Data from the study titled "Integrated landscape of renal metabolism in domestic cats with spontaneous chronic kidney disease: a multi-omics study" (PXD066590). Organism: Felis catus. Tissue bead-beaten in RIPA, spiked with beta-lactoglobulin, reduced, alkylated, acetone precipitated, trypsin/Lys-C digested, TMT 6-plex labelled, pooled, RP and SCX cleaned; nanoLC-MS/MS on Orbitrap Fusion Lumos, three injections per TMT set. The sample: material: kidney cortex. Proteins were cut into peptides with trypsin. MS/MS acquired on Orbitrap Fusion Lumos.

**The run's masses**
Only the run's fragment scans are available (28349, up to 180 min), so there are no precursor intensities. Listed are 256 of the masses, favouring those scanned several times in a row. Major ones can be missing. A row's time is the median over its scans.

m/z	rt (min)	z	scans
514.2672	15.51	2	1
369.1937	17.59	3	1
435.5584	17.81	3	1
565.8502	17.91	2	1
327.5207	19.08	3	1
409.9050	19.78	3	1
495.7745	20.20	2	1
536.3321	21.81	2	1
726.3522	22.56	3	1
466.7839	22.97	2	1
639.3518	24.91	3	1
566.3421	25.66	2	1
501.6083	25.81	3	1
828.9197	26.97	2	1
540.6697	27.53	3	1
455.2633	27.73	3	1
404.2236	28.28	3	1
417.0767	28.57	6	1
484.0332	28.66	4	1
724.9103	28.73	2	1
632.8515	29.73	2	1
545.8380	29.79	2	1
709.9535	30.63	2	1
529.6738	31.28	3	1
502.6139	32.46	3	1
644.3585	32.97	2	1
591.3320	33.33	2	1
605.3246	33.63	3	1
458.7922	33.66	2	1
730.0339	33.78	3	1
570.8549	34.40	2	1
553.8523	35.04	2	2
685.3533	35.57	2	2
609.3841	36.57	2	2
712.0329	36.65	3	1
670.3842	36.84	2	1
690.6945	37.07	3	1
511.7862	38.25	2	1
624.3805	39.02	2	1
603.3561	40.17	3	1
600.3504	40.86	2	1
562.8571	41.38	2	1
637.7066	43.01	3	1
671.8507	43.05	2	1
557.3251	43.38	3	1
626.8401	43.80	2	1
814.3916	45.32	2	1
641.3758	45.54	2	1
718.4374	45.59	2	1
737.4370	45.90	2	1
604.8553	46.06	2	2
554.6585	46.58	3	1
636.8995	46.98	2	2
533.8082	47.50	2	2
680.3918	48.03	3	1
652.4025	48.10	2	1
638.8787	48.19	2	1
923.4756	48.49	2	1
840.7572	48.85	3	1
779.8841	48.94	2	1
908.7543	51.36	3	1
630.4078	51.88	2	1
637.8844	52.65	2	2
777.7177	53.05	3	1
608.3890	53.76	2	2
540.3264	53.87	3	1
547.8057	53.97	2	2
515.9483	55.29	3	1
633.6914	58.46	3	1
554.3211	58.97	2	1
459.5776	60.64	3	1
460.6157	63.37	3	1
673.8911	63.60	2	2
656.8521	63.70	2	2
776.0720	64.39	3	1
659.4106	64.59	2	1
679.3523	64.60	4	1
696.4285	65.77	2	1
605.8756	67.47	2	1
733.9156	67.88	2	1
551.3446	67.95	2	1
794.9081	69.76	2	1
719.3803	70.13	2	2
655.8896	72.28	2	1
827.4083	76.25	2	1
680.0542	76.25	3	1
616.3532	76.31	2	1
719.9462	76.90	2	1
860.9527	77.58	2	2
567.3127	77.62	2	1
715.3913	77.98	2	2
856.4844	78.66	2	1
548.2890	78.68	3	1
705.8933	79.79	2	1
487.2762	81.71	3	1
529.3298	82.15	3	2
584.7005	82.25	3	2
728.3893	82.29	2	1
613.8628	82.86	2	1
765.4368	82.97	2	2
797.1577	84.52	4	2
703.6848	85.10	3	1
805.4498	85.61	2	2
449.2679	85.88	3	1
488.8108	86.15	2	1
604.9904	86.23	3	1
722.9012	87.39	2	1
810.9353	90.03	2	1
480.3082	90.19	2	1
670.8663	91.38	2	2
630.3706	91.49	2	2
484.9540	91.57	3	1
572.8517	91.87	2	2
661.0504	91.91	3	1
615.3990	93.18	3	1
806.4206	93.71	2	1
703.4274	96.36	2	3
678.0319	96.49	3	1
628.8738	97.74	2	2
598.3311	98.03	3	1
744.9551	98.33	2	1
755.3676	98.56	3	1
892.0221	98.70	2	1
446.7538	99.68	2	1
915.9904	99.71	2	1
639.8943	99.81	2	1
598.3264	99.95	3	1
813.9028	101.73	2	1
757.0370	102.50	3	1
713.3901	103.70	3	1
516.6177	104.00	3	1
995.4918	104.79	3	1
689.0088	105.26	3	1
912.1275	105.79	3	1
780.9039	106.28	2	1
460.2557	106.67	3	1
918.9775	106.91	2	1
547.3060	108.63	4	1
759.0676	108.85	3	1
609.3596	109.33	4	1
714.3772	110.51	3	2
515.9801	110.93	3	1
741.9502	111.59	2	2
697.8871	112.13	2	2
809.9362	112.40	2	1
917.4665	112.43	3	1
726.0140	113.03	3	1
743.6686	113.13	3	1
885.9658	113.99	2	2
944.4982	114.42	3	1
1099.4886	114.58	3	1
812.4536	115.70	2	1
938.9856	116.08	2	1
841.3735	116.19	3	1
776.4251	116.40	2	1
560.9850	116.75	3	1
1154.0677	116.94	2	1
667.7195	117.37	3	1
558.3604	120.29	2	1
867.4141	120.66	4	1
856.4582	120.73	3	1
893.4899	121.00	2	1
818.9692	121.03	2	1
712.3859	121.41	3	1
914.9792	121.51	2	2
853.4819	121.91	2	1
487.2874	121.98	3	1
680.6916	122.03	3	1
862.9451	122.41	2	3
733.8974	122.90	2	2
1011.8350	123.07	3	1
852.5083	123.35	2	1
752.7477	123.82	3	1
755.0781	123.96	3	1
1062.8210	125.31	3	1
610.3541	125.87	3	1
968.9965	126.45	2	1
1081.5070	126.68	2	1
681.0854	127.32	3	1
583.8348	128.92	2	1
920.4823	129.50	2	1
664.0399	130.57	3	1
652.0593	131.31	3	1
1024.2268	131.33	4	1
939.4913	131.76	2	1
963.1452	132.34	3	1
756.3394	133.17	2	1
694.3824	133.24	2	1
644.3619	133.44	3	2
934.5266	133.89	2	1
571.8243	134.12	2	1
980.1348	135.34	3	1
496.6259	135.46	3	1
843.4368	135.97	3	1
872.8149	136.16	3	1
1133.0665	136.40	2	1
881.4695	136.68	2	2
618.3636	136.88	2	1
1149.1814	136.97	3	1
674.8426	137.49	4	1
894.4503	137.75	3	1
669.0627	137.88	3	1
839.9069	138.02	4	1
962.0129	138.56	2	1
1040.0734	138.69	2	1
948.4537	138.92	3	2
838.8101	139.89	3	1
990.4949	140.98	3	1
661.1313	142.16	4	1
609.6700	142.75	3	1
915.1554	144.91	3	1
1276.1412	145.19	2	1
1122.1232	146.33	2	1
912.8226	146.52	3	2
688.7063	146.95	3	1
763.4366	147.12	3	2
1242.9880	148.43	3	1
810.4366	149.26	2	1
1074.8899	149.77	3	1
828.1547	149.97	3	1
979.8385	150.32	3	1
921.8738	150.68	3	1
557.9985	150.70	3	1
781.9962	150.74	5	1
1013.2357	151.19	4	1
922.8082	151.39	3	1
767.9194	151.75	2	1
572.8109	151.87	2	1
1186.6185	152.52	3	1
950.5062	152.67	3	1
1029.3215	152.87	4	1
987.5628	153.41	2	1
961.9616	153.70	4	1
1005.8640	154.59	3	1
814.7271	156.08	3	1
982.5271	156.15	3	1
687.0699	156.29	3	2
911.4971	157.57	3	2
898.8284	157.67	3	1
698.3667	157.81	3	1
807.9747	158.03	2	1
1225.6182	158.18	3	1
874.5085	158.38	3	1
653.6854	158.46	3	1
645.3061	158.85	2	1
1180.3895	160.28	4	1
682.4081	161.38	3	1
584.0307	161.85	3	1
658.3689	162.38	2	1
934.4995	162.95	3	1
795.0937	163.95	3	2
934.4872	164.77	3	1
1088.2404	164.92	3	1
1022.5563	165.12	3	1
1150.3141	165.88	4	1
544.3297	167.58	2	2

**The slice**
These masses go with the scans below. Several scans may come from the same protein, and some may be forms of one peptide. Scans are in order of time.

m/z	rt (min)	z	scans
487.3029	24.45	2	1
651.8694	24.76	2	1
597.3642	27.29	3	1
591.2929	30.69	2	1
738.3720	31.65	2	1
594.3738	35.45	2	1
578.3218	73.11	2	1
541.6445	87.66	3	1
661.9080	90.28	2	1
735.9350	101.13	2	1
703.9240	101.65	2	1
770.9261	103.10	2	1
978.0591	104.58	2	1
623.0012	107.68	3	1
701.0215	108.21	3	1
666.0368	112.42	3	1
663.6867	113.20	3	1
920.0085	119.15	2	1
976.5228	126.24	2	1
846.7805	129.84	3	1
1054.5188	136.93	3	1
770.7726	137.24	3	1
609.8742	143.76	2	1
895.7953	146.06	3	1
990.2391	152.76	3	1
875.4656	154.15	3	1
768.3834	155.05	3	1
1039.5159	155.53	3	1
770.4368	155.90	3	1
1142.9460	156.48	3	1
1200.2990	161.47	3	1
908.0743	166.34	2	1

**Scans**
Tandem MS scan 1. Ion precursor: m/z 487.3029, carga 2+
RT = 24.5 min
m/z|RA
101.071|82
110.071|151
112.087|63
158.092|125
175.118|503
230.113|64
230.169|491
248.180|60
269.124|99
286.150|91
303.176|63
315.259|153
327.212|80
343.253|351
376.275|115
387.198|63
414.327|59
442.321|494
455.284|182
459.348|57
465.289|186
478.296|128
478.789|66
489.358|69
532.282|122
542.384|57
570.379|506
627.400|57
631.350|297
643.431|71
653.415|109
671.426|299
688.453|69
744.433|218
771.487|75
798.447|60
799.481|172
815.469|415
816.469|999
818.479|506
Explained peaks: no assignments
Peptide candidates: unknown

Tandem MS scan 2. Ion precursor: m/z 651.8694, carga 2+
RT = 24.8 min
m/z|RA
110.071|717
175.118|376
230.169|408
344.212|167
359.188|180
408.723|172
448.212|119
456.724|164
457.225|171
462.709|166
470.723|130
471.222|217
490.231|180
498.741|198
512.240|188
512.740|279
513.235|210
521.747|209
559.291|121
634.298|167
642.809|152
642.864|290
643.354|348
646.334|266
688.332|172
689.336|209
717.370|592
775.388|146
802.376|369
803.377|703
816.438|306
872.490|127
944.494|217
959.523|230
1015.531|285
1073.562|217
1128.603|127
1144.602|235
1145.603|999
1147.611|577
Explained peaks: y1 = 175.12; y8 = 872.49; y9 = 959.52; b1 = 344.21; b4 = 646.33; b5 = 717.37; b6 = 816.44; b7 = 944.49; b8 = 1015.53; prec-H2O 2+ = 642.86; prec-NH3 2+ = 643.35; cleaved tag = 230.17
Peptide candidates: {"[TMT6plex]-NSSQAVQAIR": "confident, 99%"}
Source protein: Saccharopine dehydrogenase (NAD(+), L-glutamate-forming) (AASS, A0ABI7W0N0)

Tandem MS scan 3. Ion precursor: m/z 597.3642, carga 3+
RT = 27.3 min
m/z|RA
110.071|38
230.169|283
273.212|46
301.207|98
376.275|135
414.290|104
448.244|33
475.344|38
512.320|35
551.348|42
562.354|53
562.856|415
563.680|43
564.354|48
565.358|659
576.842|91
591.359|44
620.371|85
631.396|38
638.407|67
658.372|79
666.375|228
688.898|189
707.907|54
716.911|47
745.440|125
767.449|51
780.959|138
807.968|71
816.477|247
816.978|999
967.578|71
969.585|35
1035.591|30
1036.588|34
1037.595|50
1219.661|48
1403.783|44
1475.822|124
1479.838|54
Explained peaks: y1 = 376.28; y2 = 475.34; y3 = 638.41; y4 = 767.45; y5 2+ = 562.86; y6 2+ = 620.37; y7 2+ = 688.90; y8 2+ = 745.44; b1 = 301.21; b2 = 414.29; b3 = 551.35; b4 = 666.38; b5 2+ = 512.32; b6 2+ = 576.84; b7 2+ = 658.37; b8 2+ = 707.91; a1 = 273.21; prec-H2O 3+ = 591.36; immonium H = 110.07; cleaved tag = 230.17
Peptide candidates: {"[TMT6plex]-AIHDK[TMT6plex]EYVK[TMT6plex]": "confident, 99%"}
Source protein: Saccharopine dehydrogenase (NAD(+), L-glutamate-forming) (AASS, A0ABI7W0N0)

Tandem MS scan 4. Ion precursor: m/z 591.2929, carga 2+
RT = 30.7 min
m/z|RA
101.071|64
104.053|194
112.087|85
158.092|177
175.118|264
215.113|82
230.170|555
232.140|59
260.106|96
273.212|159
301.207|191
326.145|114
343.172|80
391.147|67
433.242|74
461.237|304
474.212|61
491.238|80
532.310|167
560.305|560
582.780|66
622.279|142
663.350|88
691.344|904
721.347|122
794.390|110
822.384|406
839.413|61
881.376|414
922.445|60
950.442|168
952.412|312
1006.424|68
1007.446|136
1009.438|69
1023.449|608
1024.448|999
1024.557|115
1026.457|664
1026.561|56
Explained peaks: y1 = 175.12; y2 = 232.14; y4 = 491.24; y5 = 622.28; y6 = 721.35; y7 = 881.38; b1 = 301.21; b2 = 461.24; b3 = 560.31; b4 = 691.34; b5 = 822.38; b6 = 950.44; y1-NH3 = 158.09; y2-NH3 = 215.11; y3-NH3 = 343.17; y4-NH3 = 474.21; a1 = 273.21; a2 = 433.24; a3 = 532.31; a4 = 663.35; a5 = 794.39; a6 = 922.45; prec-NH3 2+ = 582.78; int(C[Carbamidomethyl]V) = 260.11; int(C[Carbamidomethyl]VM) = 391.15; immonium Q = 101.07; immonium M = 104.05; immonium R-NH3 = 112.09; cleaved tag = 230.17
Peptide candidates: {"[TMT6plex]-AC[Carbamidomethyl]VMMQGR": "confident, 99%"}
Source protein: Purine nucleoside phosphorylase (PNP, A0ABI7XWD4)

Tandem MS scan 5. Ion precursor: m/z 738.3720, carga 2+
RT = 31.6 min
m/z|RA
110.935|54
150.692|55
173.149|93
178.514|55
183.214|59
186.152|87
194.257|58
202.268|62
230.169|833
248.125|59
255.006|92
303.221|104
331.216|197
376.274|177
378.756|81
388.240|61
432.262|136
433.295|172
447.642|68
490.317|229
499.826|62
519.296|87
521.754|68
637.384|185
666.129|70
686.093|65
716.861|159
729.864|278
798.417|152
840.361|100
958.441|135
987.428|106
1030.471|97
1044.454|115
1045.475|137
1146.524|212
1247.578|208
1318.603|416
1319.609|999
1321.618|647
Explained peaks: y1 = 376.27; y2 = 433.30; y3 = 490.32; y4 = 637.38; b1 = 331.22; b2 = 432.26; b3 = 519.30; a1 = 303.22; cleaved tag = 230.17
Peptide candidates: {"[TMT6plex]-TTSC[Carbamidomethyl]C[Carbamidomethyl]FGGK[TMT6plex]": "confident, 99%"}
Source protein: Regucalcin (RGN, A0ABI7W8U4)

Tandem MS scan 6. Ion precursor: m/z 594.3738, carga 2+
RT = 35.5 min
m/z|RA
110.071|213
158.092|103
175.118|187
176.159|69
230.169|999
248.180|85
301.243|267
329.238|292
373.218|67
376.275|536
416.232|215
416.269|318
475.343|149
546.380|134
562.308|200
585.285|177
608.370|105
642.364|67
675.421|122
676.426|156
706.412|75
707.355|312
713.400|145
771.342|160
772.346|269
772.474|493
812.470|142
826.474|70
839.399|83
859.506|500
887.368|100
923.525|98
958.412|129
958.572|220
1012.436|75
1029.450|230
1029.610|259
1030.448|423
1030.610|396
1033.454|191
Explained peaks: y1 = 376.28; y2 = 475.34; y3 = 546.38; y4 = 675.42; y5 = 772.47; y6 = 859.51; b1 = 329.24; b2 = 416.27; b4 = 642.36; b5 = 713.40; b6 = 812.47; a1 = 301.24; cleaved tag = 230.17
Peptide candidates: {"[TMT6plex]-VSPEAVK[TMT6plex]": "confident, 99%"}
Source protein: protein-serine/threonine phosphatase (RAB21, A0ABI7ZDG1)

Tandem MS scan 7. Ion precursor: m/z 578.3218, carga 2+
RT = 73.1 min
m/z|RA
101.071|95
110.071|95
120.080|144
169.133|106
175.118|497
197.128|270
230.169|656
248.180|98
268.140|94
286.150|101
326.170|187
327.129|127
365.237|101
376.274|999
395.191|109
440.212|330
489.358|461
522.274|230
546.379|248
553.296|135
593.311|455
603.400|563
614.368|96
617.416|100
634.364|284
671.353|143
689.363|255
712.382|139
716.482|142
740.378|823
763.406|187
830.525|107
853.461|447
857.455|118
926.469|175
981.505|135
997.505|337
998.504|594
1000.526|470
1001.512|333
Explained peaks: y1 = 175.12; y5 = 634.36; y6 = 763.41; b2 = 522.27; b3 = 593.31; b4 = 740.38; b5 = 853.46; y2-NH3 = 286.15; a1 = 365.24; a4 = 712.38; immonium Q = 101.07; immonium F = 120.08; cleaved tag = 230.17
Peptide candidates: {"[TMT6plex]-YEAFLQR": "confident, 99%"}
Source protein: Myosin IC (MYO1C, A0ABI8ALD7)

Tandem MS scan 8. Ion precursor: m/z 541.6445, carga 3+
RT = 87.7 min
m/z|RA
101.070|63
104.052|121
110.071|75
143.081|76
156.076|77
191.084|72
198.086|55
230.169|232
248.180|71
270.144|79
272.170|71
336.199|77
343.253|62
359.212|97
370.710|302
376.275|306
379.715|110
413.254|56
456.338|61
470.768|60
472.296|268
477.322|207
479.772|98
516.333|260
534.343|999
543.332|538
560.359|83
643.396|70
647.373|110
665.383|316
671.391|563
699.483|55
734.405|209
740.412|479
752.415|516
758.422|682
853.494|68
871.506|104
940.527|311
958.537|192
Explained peaks: y1 = 376.28; y2 = 477.32; y3 = 534.34; y4 = 665.38; y5 = 752.42; b1 = 359.21; b2 = 472.30; b3 = 543.33; b4 = 671.39; b5 = 758.42; b6 = 871.51; b7 = 958.54; y3-H2O = 516.33; y4-H2O = 647.37; y5-H2O = 734.41; b5-H2O = 740.41; b6-H2O = 853.49; b7-H2O = 940.53; a4 = 643.40; immonium Q = 101.07; immonium M = 104.05; cleaved tag = 230.17
Peptide candidates: {"[TMT6plex]-ELAQSLSMGTK[TMT6plex]": "confident, 99%"}
Source protein: Saccharopine dehydrogenase (NAD(+), L-glutamate-forming) (AASS, A0ABI7W0N0)

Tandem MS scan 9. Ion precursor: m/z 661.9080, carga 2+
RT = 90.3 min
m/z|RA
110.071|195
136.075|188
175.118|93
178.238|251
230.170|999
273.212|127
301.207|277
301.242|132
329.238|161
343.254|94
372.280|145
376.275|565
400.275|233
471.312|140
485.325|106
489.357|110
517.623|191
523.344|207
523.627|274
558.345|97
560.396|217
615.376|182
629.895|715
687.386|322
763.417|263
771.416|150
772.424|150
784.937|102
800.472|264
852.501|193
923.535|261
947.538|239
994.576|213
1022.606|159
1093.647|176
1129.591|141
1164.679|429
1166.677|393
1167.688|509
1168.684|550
Explained peaks: y1 = 376.28; y2 = 523.34; y5 = 852.50; y6 = 923.54; y7 = 1022.61; b1 = 301.21; b2 = 400.28; b3 = 471.31; b4 = 558.35; b5 = 687.39; b6 = 800.47; b7 = 947.54; a1 = 273.21; a2 = 372.28; cleaved tag = 230.17
Peptide candidates: {"[TMT6plex]-AVASEIFK[TMT6plex]": "confident, 99%"}
Source protein: Myosin IC (MYO1C, A0ABI8ALD7)

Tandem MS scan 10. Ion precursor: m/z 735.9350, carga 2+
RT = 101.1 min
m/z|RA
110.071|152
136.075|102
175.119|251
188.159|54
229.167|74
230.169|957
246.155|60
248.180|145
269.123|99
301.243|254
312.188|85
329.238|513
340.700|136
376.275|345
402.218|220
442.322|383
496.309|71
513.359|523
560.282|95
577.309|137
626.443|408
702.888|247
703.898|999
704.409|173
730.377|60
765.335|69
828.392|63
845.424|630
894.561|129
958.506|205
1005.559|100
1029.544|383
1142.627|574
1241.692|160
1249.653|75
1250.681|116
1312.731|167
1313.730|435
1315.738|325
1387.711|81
Explained peaks: y1 = 175.12; y2 = 246.16; y5 = 577.31; y8 = 845.42; y9 = 958.51; y10 = 1029.54; y11 = 1142.63; b1 = 329.24; b2 = 442.32; b3 = 513.36; b4 = 626.44; b7 = 894.56; y5-NH3 = 560.28; y8-NH3 = 828.39; a1 = 301.24; int(PGN) = 269.12; immonium Y = 136.08; cleaved tag = 230.17
Peptide candidates: {"[TMT6plex]-VIALPGNPAYAR": "confident, 99%"}
Source protein: Fucose kinase (FCSK, A0ABI7WAI7)

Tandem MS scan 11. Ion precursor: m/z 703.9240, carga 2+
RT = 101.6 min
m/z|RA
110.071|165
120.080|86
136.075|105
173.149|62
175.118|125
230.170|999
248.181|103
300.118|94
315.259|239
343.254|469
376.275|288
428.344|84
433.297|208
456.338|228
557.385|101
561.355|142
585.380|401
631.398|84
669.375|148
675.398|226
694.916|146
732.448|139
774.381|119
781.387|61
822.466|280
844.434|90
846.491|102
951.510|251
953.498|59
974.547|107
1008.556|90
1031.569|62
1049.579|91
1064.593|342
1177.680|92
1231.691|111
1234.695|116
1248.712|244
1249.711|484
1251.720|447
Explained peaks: y1 = 376.28; y2 = 433.30; y3 = 561.36; y4 = 675.40; y5 = 822.47; y6 = 951.51; y7 = 1064.59; b1 = 343.25; b2 = 456.34; b3 = 585.38; b4 = 732.45; b5 = 846.49; b6 = 974.55; b7 = 1031.57; a1 = 315.26; a2 = 428.34; a3 = 557.39; prec-H2O 2+ = 694.92; immonium F = 120.08; cleaved tag = 230.17
Peptide candidates: {"[TMT6plex]-LLEFNQGK[TMT6plex]": "confident, 99%"}
Source protein: Glycine--tRNA ligase (A0ABI7YAH7)

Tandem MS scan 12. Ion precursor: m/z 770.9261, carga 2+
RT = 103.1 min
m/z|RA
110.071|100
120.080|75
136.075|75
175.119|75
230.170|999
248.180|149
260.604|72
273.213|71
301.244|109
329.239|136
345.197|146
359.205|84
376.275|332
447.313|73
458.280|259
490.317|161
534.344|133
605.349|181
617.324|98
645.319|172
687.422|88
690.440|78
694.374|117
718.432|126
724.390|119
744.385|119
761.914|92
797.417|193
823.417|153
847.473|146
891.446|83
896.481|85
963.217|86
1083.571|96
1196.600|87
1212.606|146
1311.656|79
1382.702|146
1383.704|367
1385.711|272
Explained peaks: y1 = 376.28; y2 = 447.31; y3 = 534.34; y4 = 694.37; y5 = 823.42; y7 = 1083.57; y8 = 1212.61; b1 = 329.24; b2 = 458.28; b3 = 605.35; b4 = 718.43; b5 = 847.47; a1 = 301.24; a4 = 690.44; prec-H2O 2+ = 761.91; immonium F = 120.08; cleaved tag = 230.17
Peptide candidates: {"[TMT6plex]-VEFLEC[Carbamidomethyl]SAK[TMT6plex]": "confident, 99%"}
Source protein: Signal recognition particle receptor subunit beta (SRPRB, A0ABI7XYM7)

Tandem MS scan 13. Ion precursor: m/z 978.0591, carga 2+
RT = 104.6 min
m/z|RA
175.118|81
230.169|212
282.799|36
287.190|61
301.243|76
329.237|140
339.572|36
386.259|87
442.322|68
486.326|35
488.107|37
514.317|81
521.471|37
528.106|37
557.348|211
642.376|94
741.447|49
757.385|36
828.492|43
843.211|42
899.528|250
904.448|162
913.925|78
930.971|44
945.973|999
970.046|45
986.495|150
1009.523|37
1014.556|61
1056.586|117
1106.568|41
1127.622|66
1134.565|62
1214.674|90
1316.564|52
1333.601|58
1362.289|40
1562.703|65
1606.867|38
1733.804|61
Explained peaks: y1 = 175.12; y8 = 828.49; y9 = 899.53; y10 = 1014.56; y12 = 1214.67; b1 = 287.19; b2 = 386.26; b3 = 514.32; b4 = 642.38; b5 = 741.45; b8 = 1056.59; b9 = 1127.62; a3 = 486.33; cleaved tag = 230.17
Peptide candidates: {"[TMT6plex]-GVQQVTVDAPVSSVALR": "confident, 99%"}
Source protein: Regucalcin (RGN, A0ABI7W8U4)

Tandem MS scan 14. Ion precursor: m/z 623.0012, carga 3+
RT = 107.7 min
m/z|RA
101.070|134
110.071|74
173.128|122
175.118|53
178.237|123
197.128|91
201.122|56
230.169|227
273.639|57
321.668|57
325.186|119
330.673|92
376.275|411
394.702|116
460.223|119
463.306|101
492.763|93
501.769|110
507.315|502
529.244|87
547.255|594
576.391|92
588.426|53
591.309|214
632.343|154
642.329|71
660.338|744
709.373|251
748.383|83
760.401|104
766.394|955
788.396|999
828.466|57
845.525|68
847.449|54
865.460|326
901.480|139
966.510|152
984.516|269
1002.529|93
Explained peaks: y1 = 376.28; y2 = 507.32; y4 = 709.37; y5 = 766.39; y6 = 865.46; y7 = 966.51; b2 = 460.22; b3 = 547.26; b4 = 660.34; b5 = 788.40; b6 = 901.48; b7 = 1002.53; y5-H2O = 748.38; y6-H2O = 847.45; b3-H2O = 529.24; b4-H2O = 642.33; b7-H2O = 984.52; a4 = 632.34; a5 = 760.40; int(SI-CO) = 173.13; int(SI) = 201.12; immonium Q = 101.07; cleaved tag = 230.17
Peptide candidates: {"[TMT6plex]-DDSIQITVGSDMK[TMT6plex]": "confident, 99%"}
Source protein: Saccharopine dehydrogenase (NAD(+), L-glutamate-forming) (AASS, A0ABI7W0N0)

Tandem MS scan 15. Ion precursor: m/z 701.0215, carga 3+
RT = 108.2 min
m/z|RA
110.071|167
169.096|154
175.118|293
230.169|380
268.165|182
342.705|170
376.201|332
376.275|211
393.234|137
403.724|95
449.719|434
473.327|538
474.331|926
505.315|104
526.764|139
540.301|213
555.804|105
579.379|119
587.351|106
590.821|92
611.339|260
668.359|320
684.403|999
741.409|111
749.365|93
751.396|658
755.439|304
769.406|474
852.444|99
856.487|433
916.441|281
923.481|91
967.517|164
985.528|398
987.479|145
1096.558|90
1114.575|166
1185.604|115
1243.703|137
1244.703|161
Explained peaks: y1 = 175.12; y5 = 587.35; y6 = 684.40; y6 2+ = 342.71; y7 = 755.44; y8 = 856.49; y9 = 985.53; y10 = 1114.58; y11 = 1185.60; b1 = 393.23; b2 = 540.30; b3 = 611.34; b4 = 668.36; b5 = 769.41; b6 = 916.44; b7 = 987.48; y9-H2O = 967.52; y10-H2O = 1096.56; b5-H2O = 751.40; b6-CH4SO = 852.44; b7-CH4SO = 923.48; a5 = 741.41; int(AP) = 169.10; int(PAV) = 268.17; cleaved tag = 230.17
Peptide candidates: {"[TMT6plex]-YFAGTM[Oxidation]AEETAPAVLER": "confident, 99%"}
Source protein: Regucalcin (RGN, A0ABI7W8U4)

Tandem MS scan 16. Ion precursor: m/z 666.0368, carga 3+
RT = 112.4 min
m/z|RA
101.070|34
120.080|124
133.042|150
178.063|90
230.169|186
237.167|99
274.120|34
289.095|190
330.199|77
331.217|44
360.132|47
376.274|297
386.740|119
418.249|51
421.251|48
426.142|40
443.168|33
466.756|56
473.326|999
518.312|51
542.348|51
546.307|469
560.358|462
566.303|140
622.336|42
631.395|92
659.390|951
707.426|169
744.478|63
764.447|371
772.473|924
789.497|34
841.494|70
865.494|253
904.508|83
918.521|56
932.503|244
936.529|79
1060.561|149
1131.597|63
Explained peaks: y1 = 376.27; y2 = 473.33; y2 2+ = 237.17; y3 = 560.36; y4 = 707.43; y5 = 764.45; y6 = 865.49; y7 = 936.53; b1 = 331.22; b2 = 418.25; b3 = 546.31; b4 = 659.39; b5 = 772.47; b6 = 932.50; b7 = 1060.56; b8 = 1131.60; y3-H2O = 542.35; y7-H2O = 918.52; a3 = 518.31; a4 = 631.40; a5 = 744.48; a6 = 904.51; int(LC[Carbamidomethyl]) = 274.12; int(C[Carbamidomethyl]Q) = 289.10; int(C[Carbamidomethyl]QA) = 360.13; immonium Q = 101.07; immonium F = 120.08; immonium C(cam) = 133.04; cleaved tag = 230.17
Peptide candidates: {"[TMT6plex]-TSQLLC[Carbamidomethyl]QATGFSPK[TMT6plex]": "confident, 99%"}
Source protein: Ig-like domain-containing protein (A0ABI7Y275)

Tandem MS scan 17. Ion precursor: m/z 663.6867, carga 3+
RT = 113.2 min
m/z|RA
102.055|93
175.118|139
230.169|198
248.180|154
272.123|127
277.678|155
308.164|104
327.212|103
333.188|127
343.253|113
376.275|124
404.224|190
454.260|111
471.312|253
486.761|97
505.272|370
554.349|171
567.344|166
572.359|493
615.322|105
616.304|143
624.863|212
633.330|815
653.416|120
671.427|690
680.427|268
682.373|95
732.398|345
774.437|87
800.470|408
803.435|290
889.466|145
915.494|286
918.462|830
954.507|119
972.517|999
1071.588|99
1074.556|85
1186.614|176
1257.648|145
Explained peaks: y1 = 175.12; y3 = 333.19; y4 = 404.22; y5 = 505.27; y6 = 633.33; y7 = 732.40; y8 = 803.44; y9 = 918.46; y11 = 1074.56; b1 = 343.25; b2 = 471.31; b3 = 572.36; b4 = 671.43; b5 = 800.47; b6 = 915.49; b7 = 972.52; b8 = 1071.59; b9 = 1186.61; b10 = 1257.65; y6-H2O = 615.32; y6-NH3 = 616.30; y6-H2O 2+ = 308.16; b3-H2O = 554.35; b4-H2O = 653.42; b7-H2O = 954.51; int(DGV) = 272.12; immonium E = 102.06; cleaved tag = 230.17
Peptide candidates: {"[TMT6plex]-LQTVEDGVDAVQTASAR": "confident, 99%"}
Source protein: Cytoskeleton associated protein 4 (CKAP4, A0ABI7ZVG0)

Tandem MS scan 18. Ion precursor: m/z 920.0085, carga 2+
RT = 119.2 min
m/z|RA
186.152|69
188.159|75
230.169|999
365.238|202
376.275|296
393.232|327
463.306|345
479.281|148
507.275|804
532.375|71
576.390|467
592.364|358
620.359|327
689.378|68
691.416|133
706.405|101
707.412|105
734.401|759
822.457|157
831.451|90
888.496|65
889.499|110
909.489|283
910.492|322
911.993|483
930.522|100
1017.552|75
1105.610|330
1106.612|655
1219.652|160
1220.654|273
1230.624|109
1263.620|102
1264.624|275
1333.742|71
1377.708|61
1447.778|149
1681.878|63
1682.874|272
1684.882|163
Explained peaks: y1 = 376.28; y2 = 463.31; y3 = 576.39; y4 = 691.42; y5 = 822.46; y6 = 909.49; y8 = 1105.61; y9 = 1219.65; b1 = 393.23; b2 = 507.28; b3 = 620.36; b4 = 734.40; b5 = 831.45; b6 = 930.52; b7 = 1017.55; b9 = 1263.62; a1 = 365.24; a2 = 479.28; a3 = 592.36; a4 = 706.41; cleaved tag = 230.17; y6 iso1 = 910.49
Peptide candidates: {"[TMT6plex]-YNINPVSMDISK[TMT6plex]": "confident, 99%"}
Source protein: Saccharopine dehydrogenase (NAD(+), L-glutamate-forming) (AASS, A0ABI7W0N0)

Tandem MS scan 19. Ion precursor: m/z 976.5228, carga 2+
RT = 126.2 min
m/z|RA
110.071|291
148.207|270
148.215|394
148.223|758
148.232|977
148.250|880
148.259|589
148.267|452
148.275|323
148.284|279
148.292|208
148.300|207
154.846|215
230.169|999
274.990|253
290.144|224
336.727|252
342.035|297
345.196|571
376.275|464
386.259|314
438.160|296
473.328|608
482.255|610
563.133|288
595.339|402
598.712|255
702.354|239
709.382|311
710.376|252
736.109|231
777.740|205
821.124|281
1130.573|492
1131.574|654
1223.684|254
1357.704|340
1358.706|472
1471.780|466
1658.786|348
Explained peaks: y10 = 1130.57; y12 = 1357.70; b1 = 345.20; b2 = 482.26; b3 = 595.34; b4 = 709.38; immonium H = 110.07; cleaved tag = 230.17; y10 iso1 = 1131.57; y12 iso1 = 1358.71
Peptide candidates: {"[TMT6plex]-DHINLPGFC[Carbamidomethyl]GLNPLR": "probable, 90%"}
Source protein: Purine nucleoside phosphorylase (PNP, A0ABI7XWD4)

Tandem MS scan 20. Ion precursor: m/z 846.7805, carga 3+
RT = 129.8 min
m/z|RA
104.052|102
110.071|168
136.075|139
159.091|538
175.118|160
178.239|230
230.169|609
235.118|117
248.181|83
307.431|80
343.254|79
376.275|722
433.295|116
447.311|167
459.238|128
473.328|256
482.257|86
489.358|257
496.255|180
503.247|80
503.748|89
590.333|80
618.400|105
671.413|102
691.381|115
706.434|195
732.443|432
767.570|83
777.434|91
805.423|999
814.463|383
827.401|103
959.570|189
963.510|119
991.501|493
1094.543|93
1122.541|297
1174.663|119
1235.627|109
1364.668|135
Explained peaks: y1 = 376.28; y2 = 489.36; y3 = 618.40; y4 = 732.44; y6 = 959.57; y8 = 1174.66; b4 = 590.33; b5 = 691.38; b6 = 805.42; b7 = 991.50; b8 = 1122.54; b9 = 1235.63; b10 = 1364.67; a6 = 777.43; a7 = 963.51; a8 = 1094.54; immonium M = 104.05; immonium W = 159.09; cleaved tag = 230.17
Peptide candidates: {"[TMT6plex]-ATTSTNWMLESQNINELK[TMT6plex]": "confident, 99%"}
Source protein: Peroxisomal membrane protein PEX14 (PEX14, A0ABI8A219)

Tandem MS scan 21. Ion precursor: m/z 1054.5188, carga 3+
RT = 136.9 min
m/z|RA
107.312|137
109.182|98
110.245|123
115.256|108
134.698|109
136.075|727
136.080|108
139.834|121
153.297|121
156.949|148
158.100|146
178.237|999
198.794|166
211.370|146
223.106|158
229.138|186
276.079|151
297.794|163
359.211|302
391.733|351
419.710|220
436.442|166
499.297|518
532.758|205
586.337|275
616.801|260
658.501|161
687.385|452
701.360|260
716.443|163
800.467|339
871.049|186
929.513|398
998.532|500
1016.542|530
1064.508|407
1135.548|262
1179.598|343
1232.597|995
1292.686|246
Explained peaks: y4 = 499.30; y6 = 701.36; y7 2+ = 419.71; y9 = 1064.51; y9 2+ = 532.76; y10 = 1135.55; y11 = 1232.60; y11 2+ = 616.80; b1 = 359.21; b4 = 586.34; b5 = 687.39; b6 = 800.47; b7 = 929.51; b8 = 1016.54; b9 = 1179.60; b10 = 1292.69; b8-H2O = 998.53; immonium Y = 136.08
Peptide candidates: {"[TMT6plex]-EVGATIESYISYC[Carbamidomethyl]GGLPAPEHSDNPLR": "confident, 99%"}
Source protein: Saccharopine dehydrogenase (NAD(+), L-glutamate-forming) (AASS, A0ABI7W0N0)

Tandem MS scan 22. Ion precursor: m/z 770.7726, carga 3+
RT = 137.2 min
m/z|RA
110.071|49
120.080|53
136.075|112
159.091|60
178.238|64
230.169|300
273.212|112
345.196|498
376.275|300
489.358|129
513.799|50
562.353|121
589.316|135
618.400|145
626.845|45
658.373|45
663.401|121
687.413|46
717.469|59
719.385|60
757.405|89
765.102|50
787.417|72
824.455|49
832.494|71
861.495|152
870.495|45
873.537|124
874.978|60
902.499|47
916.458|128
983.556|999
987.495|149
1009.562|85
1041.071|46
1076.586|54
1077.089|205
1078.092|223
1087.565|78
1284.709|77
Explained peaks: y1 = 376.28; y2 = 562.35; y3 = 663.40; y5 = 873.54; y9 = 1284.71; y13 2+ = 861.50; y15 2+ = 983.56; b1 = 345.20; b3 = 589.32; b5 = 757.41; b6 = 870.50; b7 2+ = 513.80; b9 2+ = 626.85; b11 2+ = 719.39; b13 2+ = 824.46; b14 2+ = 874.98; b7-NH3 = 1009.56; immonium F = 120.08; immonium W = 159.09; cleaved tag = 230.17
Peptide candidates: {"[TMT6plex]-DPFPALRPEANPLTWK[TMT6plex]": "confident, 99%"}
Source protein: Saccharopine dehydrogenase (NAD(+), L-glutamate-forming) (AASS, A0ABI7W0N0)
Apparently also in the isolation window: [TMT6plex]-WIEEEAVNGGYDVEIK[TMT6plex] (3+, m/z 770.41): y2 = 489.36; y3 = 618.40; b3 = 658.37; y4 = 717.47; b4 = 787.42; y5 = 832.49; b5 = 916.46; b6 = 987.50

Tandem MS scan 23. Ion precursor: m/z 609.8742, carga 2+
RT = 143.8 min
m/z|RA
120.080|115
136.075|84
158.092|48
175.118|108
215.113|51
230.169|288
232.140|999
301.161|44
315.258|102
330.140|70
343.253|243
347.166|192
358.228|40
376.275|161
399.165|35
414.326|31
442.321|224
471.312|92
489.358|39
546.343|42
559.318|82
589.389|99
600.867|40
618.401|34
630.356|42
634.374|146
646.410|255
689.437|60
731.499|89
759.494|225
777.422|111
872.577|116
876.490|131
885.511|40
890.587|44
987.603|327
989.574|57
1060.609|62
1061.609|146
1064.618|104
Explained peaks: y1 = 175.12; y2 = 232.14; y3 = 347.17; y6 = 630.36; y7 = 777.42; y8 = 876.49; b1 = 343.25; b2 = 442.32; b3 = 589.39; b4 = 646.41; b5 = 759.49; b6 = 872.58; b7 = 987.60; y1-NH3 = 158.09; y2-NH3 = 215.11; y3-NH3 = 330.14; a1 = 315.26; a2 = 414.33; a5 = 731.50; prec-H2O 2+ = 600.87; immonium F = 120.08; cleaved tag = 230.17
Peptide candidates: {"[TMT6plex]-LVFGILN[Deamidated]GR": "confident, 99%"}
Source protein: Purine nucleoside phosphorylase (PNP, A0ABI7XWD4)

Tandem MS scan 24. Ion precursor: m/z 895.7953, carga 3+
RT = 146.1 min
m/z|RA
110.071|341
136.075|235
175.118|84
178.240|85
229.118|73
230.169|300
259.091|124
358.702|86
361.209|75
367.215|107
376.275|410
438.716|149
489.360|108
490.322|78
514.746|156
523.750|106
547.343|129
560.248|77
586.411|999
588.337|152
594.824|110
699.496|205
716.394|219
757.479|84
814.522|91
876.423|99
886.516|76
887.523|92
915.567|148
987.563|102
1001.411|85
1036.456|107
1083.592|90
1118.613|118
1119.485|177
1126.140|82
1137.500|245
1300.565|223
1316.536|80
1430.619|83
Explained peaks: y1 = 376.28; y2 = 489.36; y3 = 586.41; y4 = 699.50; y5 = 814.52; y6 = 915.57; b1 = 361.21; b3 = 588.34; b4 = 716.39; b5 = 876.42; b6 = 1036.46; b7 = 1137.50; b8 = 1300.57; b7-H2O = 1119.49; int(VE) = 229.12; int(EE) = 259.09; immonium Y = 136.08; cleaved tag = 230.17
Peptide candidates: {"[TMT6plex]-MVQQC[Carbamidomethyl]C[Carbamidomethyl]TYVEEITDLPIK[TMT6plex]": "confident, 99%"}
Source protein: PCI domain-containing protein (PSMD12, A0ABI8A307)

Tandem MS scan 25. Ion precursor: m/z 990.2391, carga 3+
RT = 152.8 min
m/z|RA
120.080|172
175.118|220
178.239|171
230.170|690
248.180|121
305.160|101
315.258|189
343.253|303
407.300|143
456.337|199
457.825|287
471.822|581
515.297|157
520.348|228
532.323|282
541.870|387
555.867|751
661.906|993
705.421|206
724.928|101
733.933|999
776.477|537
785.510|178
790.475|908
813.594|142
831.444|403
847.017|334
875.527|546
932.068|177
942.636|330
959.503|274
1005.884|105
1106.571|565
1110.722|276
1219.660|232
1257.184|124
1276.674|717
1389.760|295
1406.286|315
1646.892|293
Explained peaks: y1 = 175.12; y4 = 532.32; y7 = 831.44; y8 = 959.50; y9 = 1106.57; y10 = 1219.66; y11 = 1276.67; y12 = 1389.76; y15 = 1646.89; y21 2+ = 1257.18; b1 = 343.25; b2 = 456.34; b3 = 813.59; b3 2+ = 407.30; b4 = 942.64; b4 2+ = 471.82; b5 2+ = 520.35; b6 = 1110.72; b6 2+ = 555.87; b8 2+ = 661.91; b9 2+ = 705.42; b10 2+ = 733.93; b11 2+ = 790.48; b12 2+ = 847.02; b13 2+ = 875.53; b14 2+ = 932.07; y2-NH3 = 305.16; y4-NH3 = 515.30; b10-H2O 2+ = 724.93; a1 = 315.26; immonium F = 120.08; cleaved tag = 230.17
Peptide candidates: {"[TMT6plex]-IIK[TMT6plex]EPAPDSGLLGLFQGQNPLFR": "confident, 99%"}
Source protein: Isochorismatase domain containing 2 (A0ABI7ZZG6)

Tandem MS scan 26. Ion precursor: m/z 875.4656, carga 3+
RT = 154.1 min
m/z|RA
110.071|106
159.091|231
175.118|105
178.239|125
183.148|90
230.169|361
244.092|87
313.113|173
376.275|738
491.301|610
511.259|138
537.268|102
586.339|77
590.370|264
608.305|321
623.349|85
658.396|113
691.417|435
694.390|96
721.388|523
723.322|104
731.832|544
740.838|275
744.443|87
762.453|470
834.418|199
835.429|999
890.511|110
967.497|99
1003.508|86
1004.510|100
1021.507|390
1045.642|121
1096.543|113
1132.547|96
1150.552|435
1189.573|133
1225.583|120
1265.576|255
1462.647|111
Explained peaks: y1 = 376.28; y2 = 491.30; y3 = 590.37; y4 = 691.42; y5 = 762.45; y8 = 1045.64; b2 = 537.27; b3 = 608.31; b4 = 721.39; b5 = 835.43; b6 = 1021.51; b7 = 1150.55; b8 = 1265.58; y5-H2O = 744.44; b6-H2O = 1003.51; b7-H2O = 1132.55; b10-H2O = 1462.65; int(DQ) = 244.09; immonium W = 159.09; cleaved tag = 230.17; b6-H2O iso1 = 1004.51
Peptide candidates: {"[TMT6plex]-FC[Carbamidomethyl]ALNWEDQSVAVLATVDK[TMT6plex]": "confident, 99%"}
Source protein: Regucalcin (RGN, A0ABI7W8U4)

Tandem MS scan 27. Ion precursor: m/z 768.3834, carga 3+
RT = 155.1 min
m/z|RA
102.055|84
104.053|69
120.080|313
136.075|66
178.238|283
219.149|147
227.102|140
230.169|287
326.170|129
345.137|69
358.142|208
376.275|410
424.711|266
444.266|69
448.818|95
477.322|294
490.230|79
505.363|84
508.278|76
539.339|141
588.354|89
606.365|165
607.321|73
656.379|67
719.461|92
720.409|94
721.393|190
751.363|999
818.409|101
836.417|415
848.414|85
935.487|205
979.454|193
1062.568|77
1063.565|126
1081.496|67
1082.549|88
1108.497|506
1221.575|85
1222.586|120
Explained peaks: y1 = 376.28; y2 = 477.32; y3 = 606.37; y4 = 721.39; y5 = 836.42; y6 = 935.49; y7 = 1082.55; b2 = 508.28; b4 = 751.36; b5 = 848.41; b6 = 979.45; b7 = 1108.50; b8 = 1221.58; y3-H2O = 588.35; y5-H2O = 818.41; int(PME) = 358.14; immonium E = 102.06; immonium M = 104.05; immonium F = 120.08; cleaved tag = 230.17; b8 iso1 = 1222.59
Peptide candidates: {"[TMT6plex]-FMQDPMEIFVDDETK[TMT6plex]": "confident, 99%"}
Source protein: RNA helicase (DDX39B, A0ABI7Z9L1)

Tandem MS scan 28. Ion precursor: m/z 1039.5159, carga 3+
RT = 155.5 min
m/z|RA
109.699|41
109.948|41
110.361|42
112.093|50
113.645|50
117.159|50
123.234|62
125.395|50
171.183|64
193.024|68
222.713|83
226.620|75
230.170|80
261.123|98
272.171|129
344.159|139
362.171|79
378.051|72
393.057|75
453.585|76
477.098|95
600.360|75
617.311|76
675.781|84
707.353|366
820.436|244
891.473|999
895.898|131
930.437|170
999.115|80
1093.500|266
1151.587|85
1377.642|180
Explained peaks: y2 = 272.17; y7 = 930.44; y8 = 1093.50; y11 = 1377.64; b4 = 707.35; b5 = 820.44; b6 = 891.47; b8 = 1151.59; int(PY) = 261.12; int(PYT-H2O) = 344.16; int(PYT) = 362.17; cleaved tag = 230.17
Peptide candidates: {"[TMT6plex]-FNTDIAPYTTC[Carbamidomethyl]LINGIYWEQNTPR": "probable, 90%"}
Source protein: Saccharopine dehydrogenase (NAD(+), L-glutamate-forming) (AASS, A0ABI7W0N0)

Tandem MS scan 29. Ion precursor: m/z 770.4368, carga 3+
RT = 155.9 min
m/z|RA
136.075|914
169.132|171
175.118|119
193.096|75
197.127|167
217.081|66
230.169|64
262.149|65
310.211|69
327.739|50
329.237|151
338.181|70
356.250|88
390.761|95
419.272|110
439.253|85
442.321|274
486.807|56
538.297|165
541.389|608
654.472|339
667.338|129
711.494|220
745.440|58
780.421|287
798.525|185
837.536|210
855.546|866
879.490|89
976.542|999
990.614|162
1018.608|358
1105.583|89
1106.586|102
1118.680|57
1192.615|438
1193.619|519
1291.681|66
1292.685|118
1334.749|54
Explained peaks: y1 = 175.12; y2 = 262.15; y4 = 538.30; y5 = 667.34; y6 = 780.42; y7 = 879.49; y8 = 976.54; y9 = 1105.58; y10 = 1192.62; y11 = 1291.68; b1 = 329.24; b2 = 442.32; b3 = 541.39; b4 = 654.47; b5 = 711.49; b6 = 798.53; b7 = 855.55; b8 = 1018.61; b7-H2O = 837.54; a8 = 990.61; int(PV-CO) = 169.13; int(PV) = 197.13; int(SE) = 217.08; int(PVL) = 310.21; int(EPVL) = 439.25; immonium Y = 136.08; cleaved tag = 230.17; y9 iso1 = 1106.59; y10 iso1 = 1193.62
Peptide candidates: {"[TMT6plex]-VLVLGSGYVSEPVLEYLSR": "confident, 99%"}
Source protein: Saccharopine dehydrogenase (NAD(+), L-glutamate-forming) (AASS, A0ABI7W0N0)

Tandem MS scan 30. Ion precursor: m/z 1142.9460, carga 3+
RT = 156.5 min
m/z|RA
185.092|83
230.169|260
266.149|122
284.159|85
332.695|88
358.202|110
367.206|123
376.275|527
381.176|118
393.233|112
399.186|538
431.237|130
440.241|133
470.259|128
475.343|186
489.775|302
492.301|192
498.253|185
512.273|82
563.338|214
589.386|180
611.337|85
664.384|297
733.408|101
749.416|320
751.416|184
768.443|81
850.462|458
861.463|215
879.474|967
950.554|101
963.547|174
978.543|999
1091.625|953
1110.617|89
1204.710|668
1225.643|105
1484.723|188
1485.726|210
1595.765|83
Explained peaks: y1 = 376.28; y2 = 475.34; y3 = 589.39; y4 = 749.42; y5 = 850.46; y6 = 963.55; y7 = 1110.62; y8 = 1225.64; y11 = 1484.72; b1 = 393.23; b2 = 492.30; b3 = 563.34; b4 = 664.38; b5 = 751.42; b6 = 879.47; b7 = 978.54; b8 = 1091.63; b9 = 1204.71; y12-NH3 = 1595.77; b5-H2O = 733.41; b6-H2O = 861.46; a7 = 950.55; int(PS) = 185.09; int(PSV-H2O) = 266.15; int(PSV) = 284.16; int(PSVD) = 399.19; int(PSVDV) = 498.25; int(PSVDVL) = 611.34; cleaved tag = 230.17; y11 iso1 = 1485.73
Peptide candidates: {"[TMT6plex]-YVATSQVLLPSVDVLQGSDDFLTC[Carbamidomethyl]NVK[TMT6plex]": "confident, 99%"}
Source protein: Ig-like domain-containing protein (A0ABI7Y275)

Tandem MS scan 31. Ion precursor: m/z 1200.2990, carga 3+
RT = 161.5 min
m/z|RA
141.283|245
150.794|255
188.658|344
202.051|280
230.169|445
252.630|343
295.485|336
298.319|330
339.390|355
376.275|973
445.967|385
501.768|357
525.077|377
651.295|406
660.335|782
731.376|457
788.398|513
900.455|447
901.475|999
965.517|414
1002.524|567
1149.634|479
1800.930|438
Explained peaks: y1 = 376.28; y6 = 965.52; y8 = 1149.63; y14 2+ = 900.46; b4 = 660.34; b5 = 731.38; b6 = 788.40; b7 = 901.48; b8 = 1002.52; cleaved tag = 230.17
Peptide candidates: {"[TMT6plex]-SVEDAGITVIGELGLDPGLDHMLAMETIDK[TMT6plex] selected as M+1": "probable, 90%"}
Source protein: Saccharopine dehydrogenase (NAD(+), L-glutamate-forming) (AASS, A0ABI7W0N0)

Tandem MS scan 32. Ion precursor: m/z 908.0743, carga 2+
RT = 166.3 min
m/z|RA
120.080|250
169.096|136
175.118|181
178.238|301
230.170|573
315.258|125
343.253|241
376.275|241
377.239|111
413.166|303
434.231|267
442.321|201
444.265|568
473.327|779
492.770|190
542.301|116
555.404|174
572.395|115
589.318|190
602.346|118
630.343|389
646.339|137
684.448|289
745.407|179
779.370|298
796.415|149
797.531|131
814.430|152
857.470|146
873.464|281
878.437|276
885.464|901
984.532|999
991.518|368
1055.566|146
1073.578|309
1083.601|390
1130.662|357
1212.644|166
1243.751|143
Explained peaks: y1 = 376.28; y2 = 473.33; y3 = 572.40; b1 = 343.25; b2 = 442.32; b3 = 555.40; b4 = 684.45; b5 = 797.53; b8 = 1130.66; b9 = 1243.75; a1 = 315.26; immonium F = 120.08; cleaved tag = 230.17
Peptide candidates: {"[TMT6plex]-IVLELFADIVPK[TMT6plex]": "confident, 99%"}
Source protein: Peptidyl-prolyl cis-trans isomerase D (PPID, G3XEW7)

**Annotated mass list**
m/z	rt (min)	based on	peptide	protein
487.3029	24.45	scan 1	unlabelled	-
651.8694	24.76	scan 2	[TMT6plex]-NSSQAVQAIR	AASS
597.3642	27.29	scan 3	[TMT6plex]-AIHDK[TMT6plex]EYVK[TMT6plex]	AASS
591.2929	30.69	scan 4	[TMT6plex]-AC[Carbamidomethyl]VMMQGR	PNP
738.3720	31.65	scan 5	[TMT6plex]-TTSC[Carbamidomethyl]C[Carbamidomethyl]FGGK[TMT6plex]	RGN
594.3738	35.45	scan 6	[TMT6plex]-VSPEAVK[TMT6plex]	RAB21
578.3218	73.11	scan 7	[TMT6plex]-YEAFLQR	MYO1C
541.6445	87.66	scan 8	[TMT6plex]-ELAQSLSMGTK[TMT6plex]	AASS
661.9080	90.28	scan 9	[TMT6plex]-AVASEIFK[TMT6plex]	MYO1C
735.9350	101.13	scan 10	[TMT6plex]-VIALPGNPAYAR	FCSK
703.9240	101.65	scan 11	[TMT6plex]-LLEFNQGK[TMT6plex]	Glycine--tRNA ligase (A0ABI7YAH7)
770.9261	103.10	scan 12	[TMT6plex]-VEFLEC[Carbamidomethyl]SAK[TMT6plex]	SRPRB
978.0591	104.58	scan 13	[TMT6plex]-GVQQVTVDAPVSSVALR	RGN
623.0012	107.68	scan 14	[TMT6plex]-DDSIQITVGSDMK[TMT6plex]	AASS
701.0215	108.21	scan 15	[TMT6plex]-YFAGTM[Oxidation]AEETAPAVLER	RGN
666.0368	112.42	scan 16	[TMT6plex]-TSQLLC[Carbamidomethyl]QATGFSPK[TMT6plex]	Ig-like domain-containing protein (A0ABI7Y275)
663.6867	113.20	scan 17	[TMT6plex]-LQTVEDGVDAVQTASAR	CKAP4
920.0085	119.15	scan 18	[TMT6plex]-YNINPVSMDISK[TMT6plex]	AASS
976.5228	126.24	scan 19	[TMT6plex]-DHINLPGFC[Carbamidomethyl]GLNPLR	PNP
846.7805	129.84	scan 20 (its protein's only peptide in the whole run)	[TMT6plex]-ATTSTNWMLESQNINELK[TMT6plex]	PEX14 (rests on one peptide)
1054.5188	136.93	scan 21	[TMT6plex]-EVGATIESYISYC[Carbamidomethyl]GGLPAPEHSDNPLR	AASS
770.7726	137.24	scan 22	[TMT6plex]-DPFPALRPEANPLTWK[TMT6plex]	AASS
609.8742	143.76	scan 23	[TMT6plex]-LVFGILN[Deamidated]GR	PNP
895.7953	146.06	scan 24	[TMT6plex]-MVQQC[Carbamidomethyl]C[Carbamidomethyl]TYVEEITDLPIK[TMT6plex]	PSMD12
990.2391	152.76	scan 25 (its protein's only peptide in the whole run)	[TMT6plex]-IIK[TMT6plex]EPAPDSGLLGLFQGQNPLFR	Isochorismatase domain containing 2 (A0ABI7ZZG6) (rests on one peptide)
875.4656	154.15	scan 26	[TMT6plex]-FC[Carbamidomethyl]ALNWEDQSVAVLATVDK[TMT6plex]	RGN
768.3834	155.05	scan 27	[TMT6plex]-FMQDPMEIFVDDETK[TMT6plex]	DDX39B
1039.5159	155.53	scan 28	[TMT6plex]-FNTDIAPYTTC[Carbamidomethyl]LINGIYWEQNTPR	AASS
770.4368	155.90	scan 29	[TMT6plex]-VLVLGSGYVSEPVLEYLSR	AASS
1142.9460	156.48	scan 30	[TMT6plex]-YVATSQVLLPSVDVLQGSDDFLTC[Carbamidomethyl]NVK[TMT6plex]	Ig-like domain-containing protein (A0ABI7Y275)
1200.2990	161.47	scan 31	[TMT6plex]-SVEDAGITVIGELGLDPGLDHMLAMETIDK[TMT6plex] selected as M+1	AASS
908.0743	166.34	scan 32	[TMT6plex]-IVLELFADIVPK[TMT6plex]	PPID

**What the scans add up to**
- Scans 2, 3, 8, 14, 18, 21, 22, 28, 29 and 31: 10 peptides of Saccharopine dehydrogenase (NAD(+), L-glutamate-forming) (AASS, A0ABI7W0N0). These scans cover residues 139-147, 263-272, 368-391, 543-553, 556-587, 597-608, 662-691, 694-720 and 819-834 of its 999 residues.
- Scans 4, 19 and 23: 3 peptides of Purine nucleoside phosphorylase (PNP, A0ABI7XWD4). These scans cover residues 82-98 and 148-162 of its 303 residues.
- Scans 5, 13, 15 and 26: 4 peptides of Regucalcin (RGN, A0ABI7W8U4). These scans cover residues 134-150, 163-181, 199-215 and 331-339 of its 385 residues.
- Scans 7 and 9: 2 peptides of Myosin IC (MYO1C, A0ABI8ALD7). These scans cover residues 676-682 and 883-890 of its 1071 residues.
- Scans 16 and 30: 2 peptides of Ig-like domain-containing protein (A0ABI7Y275). These scans cover residues 42-68 and 107-120 of its 256 residues.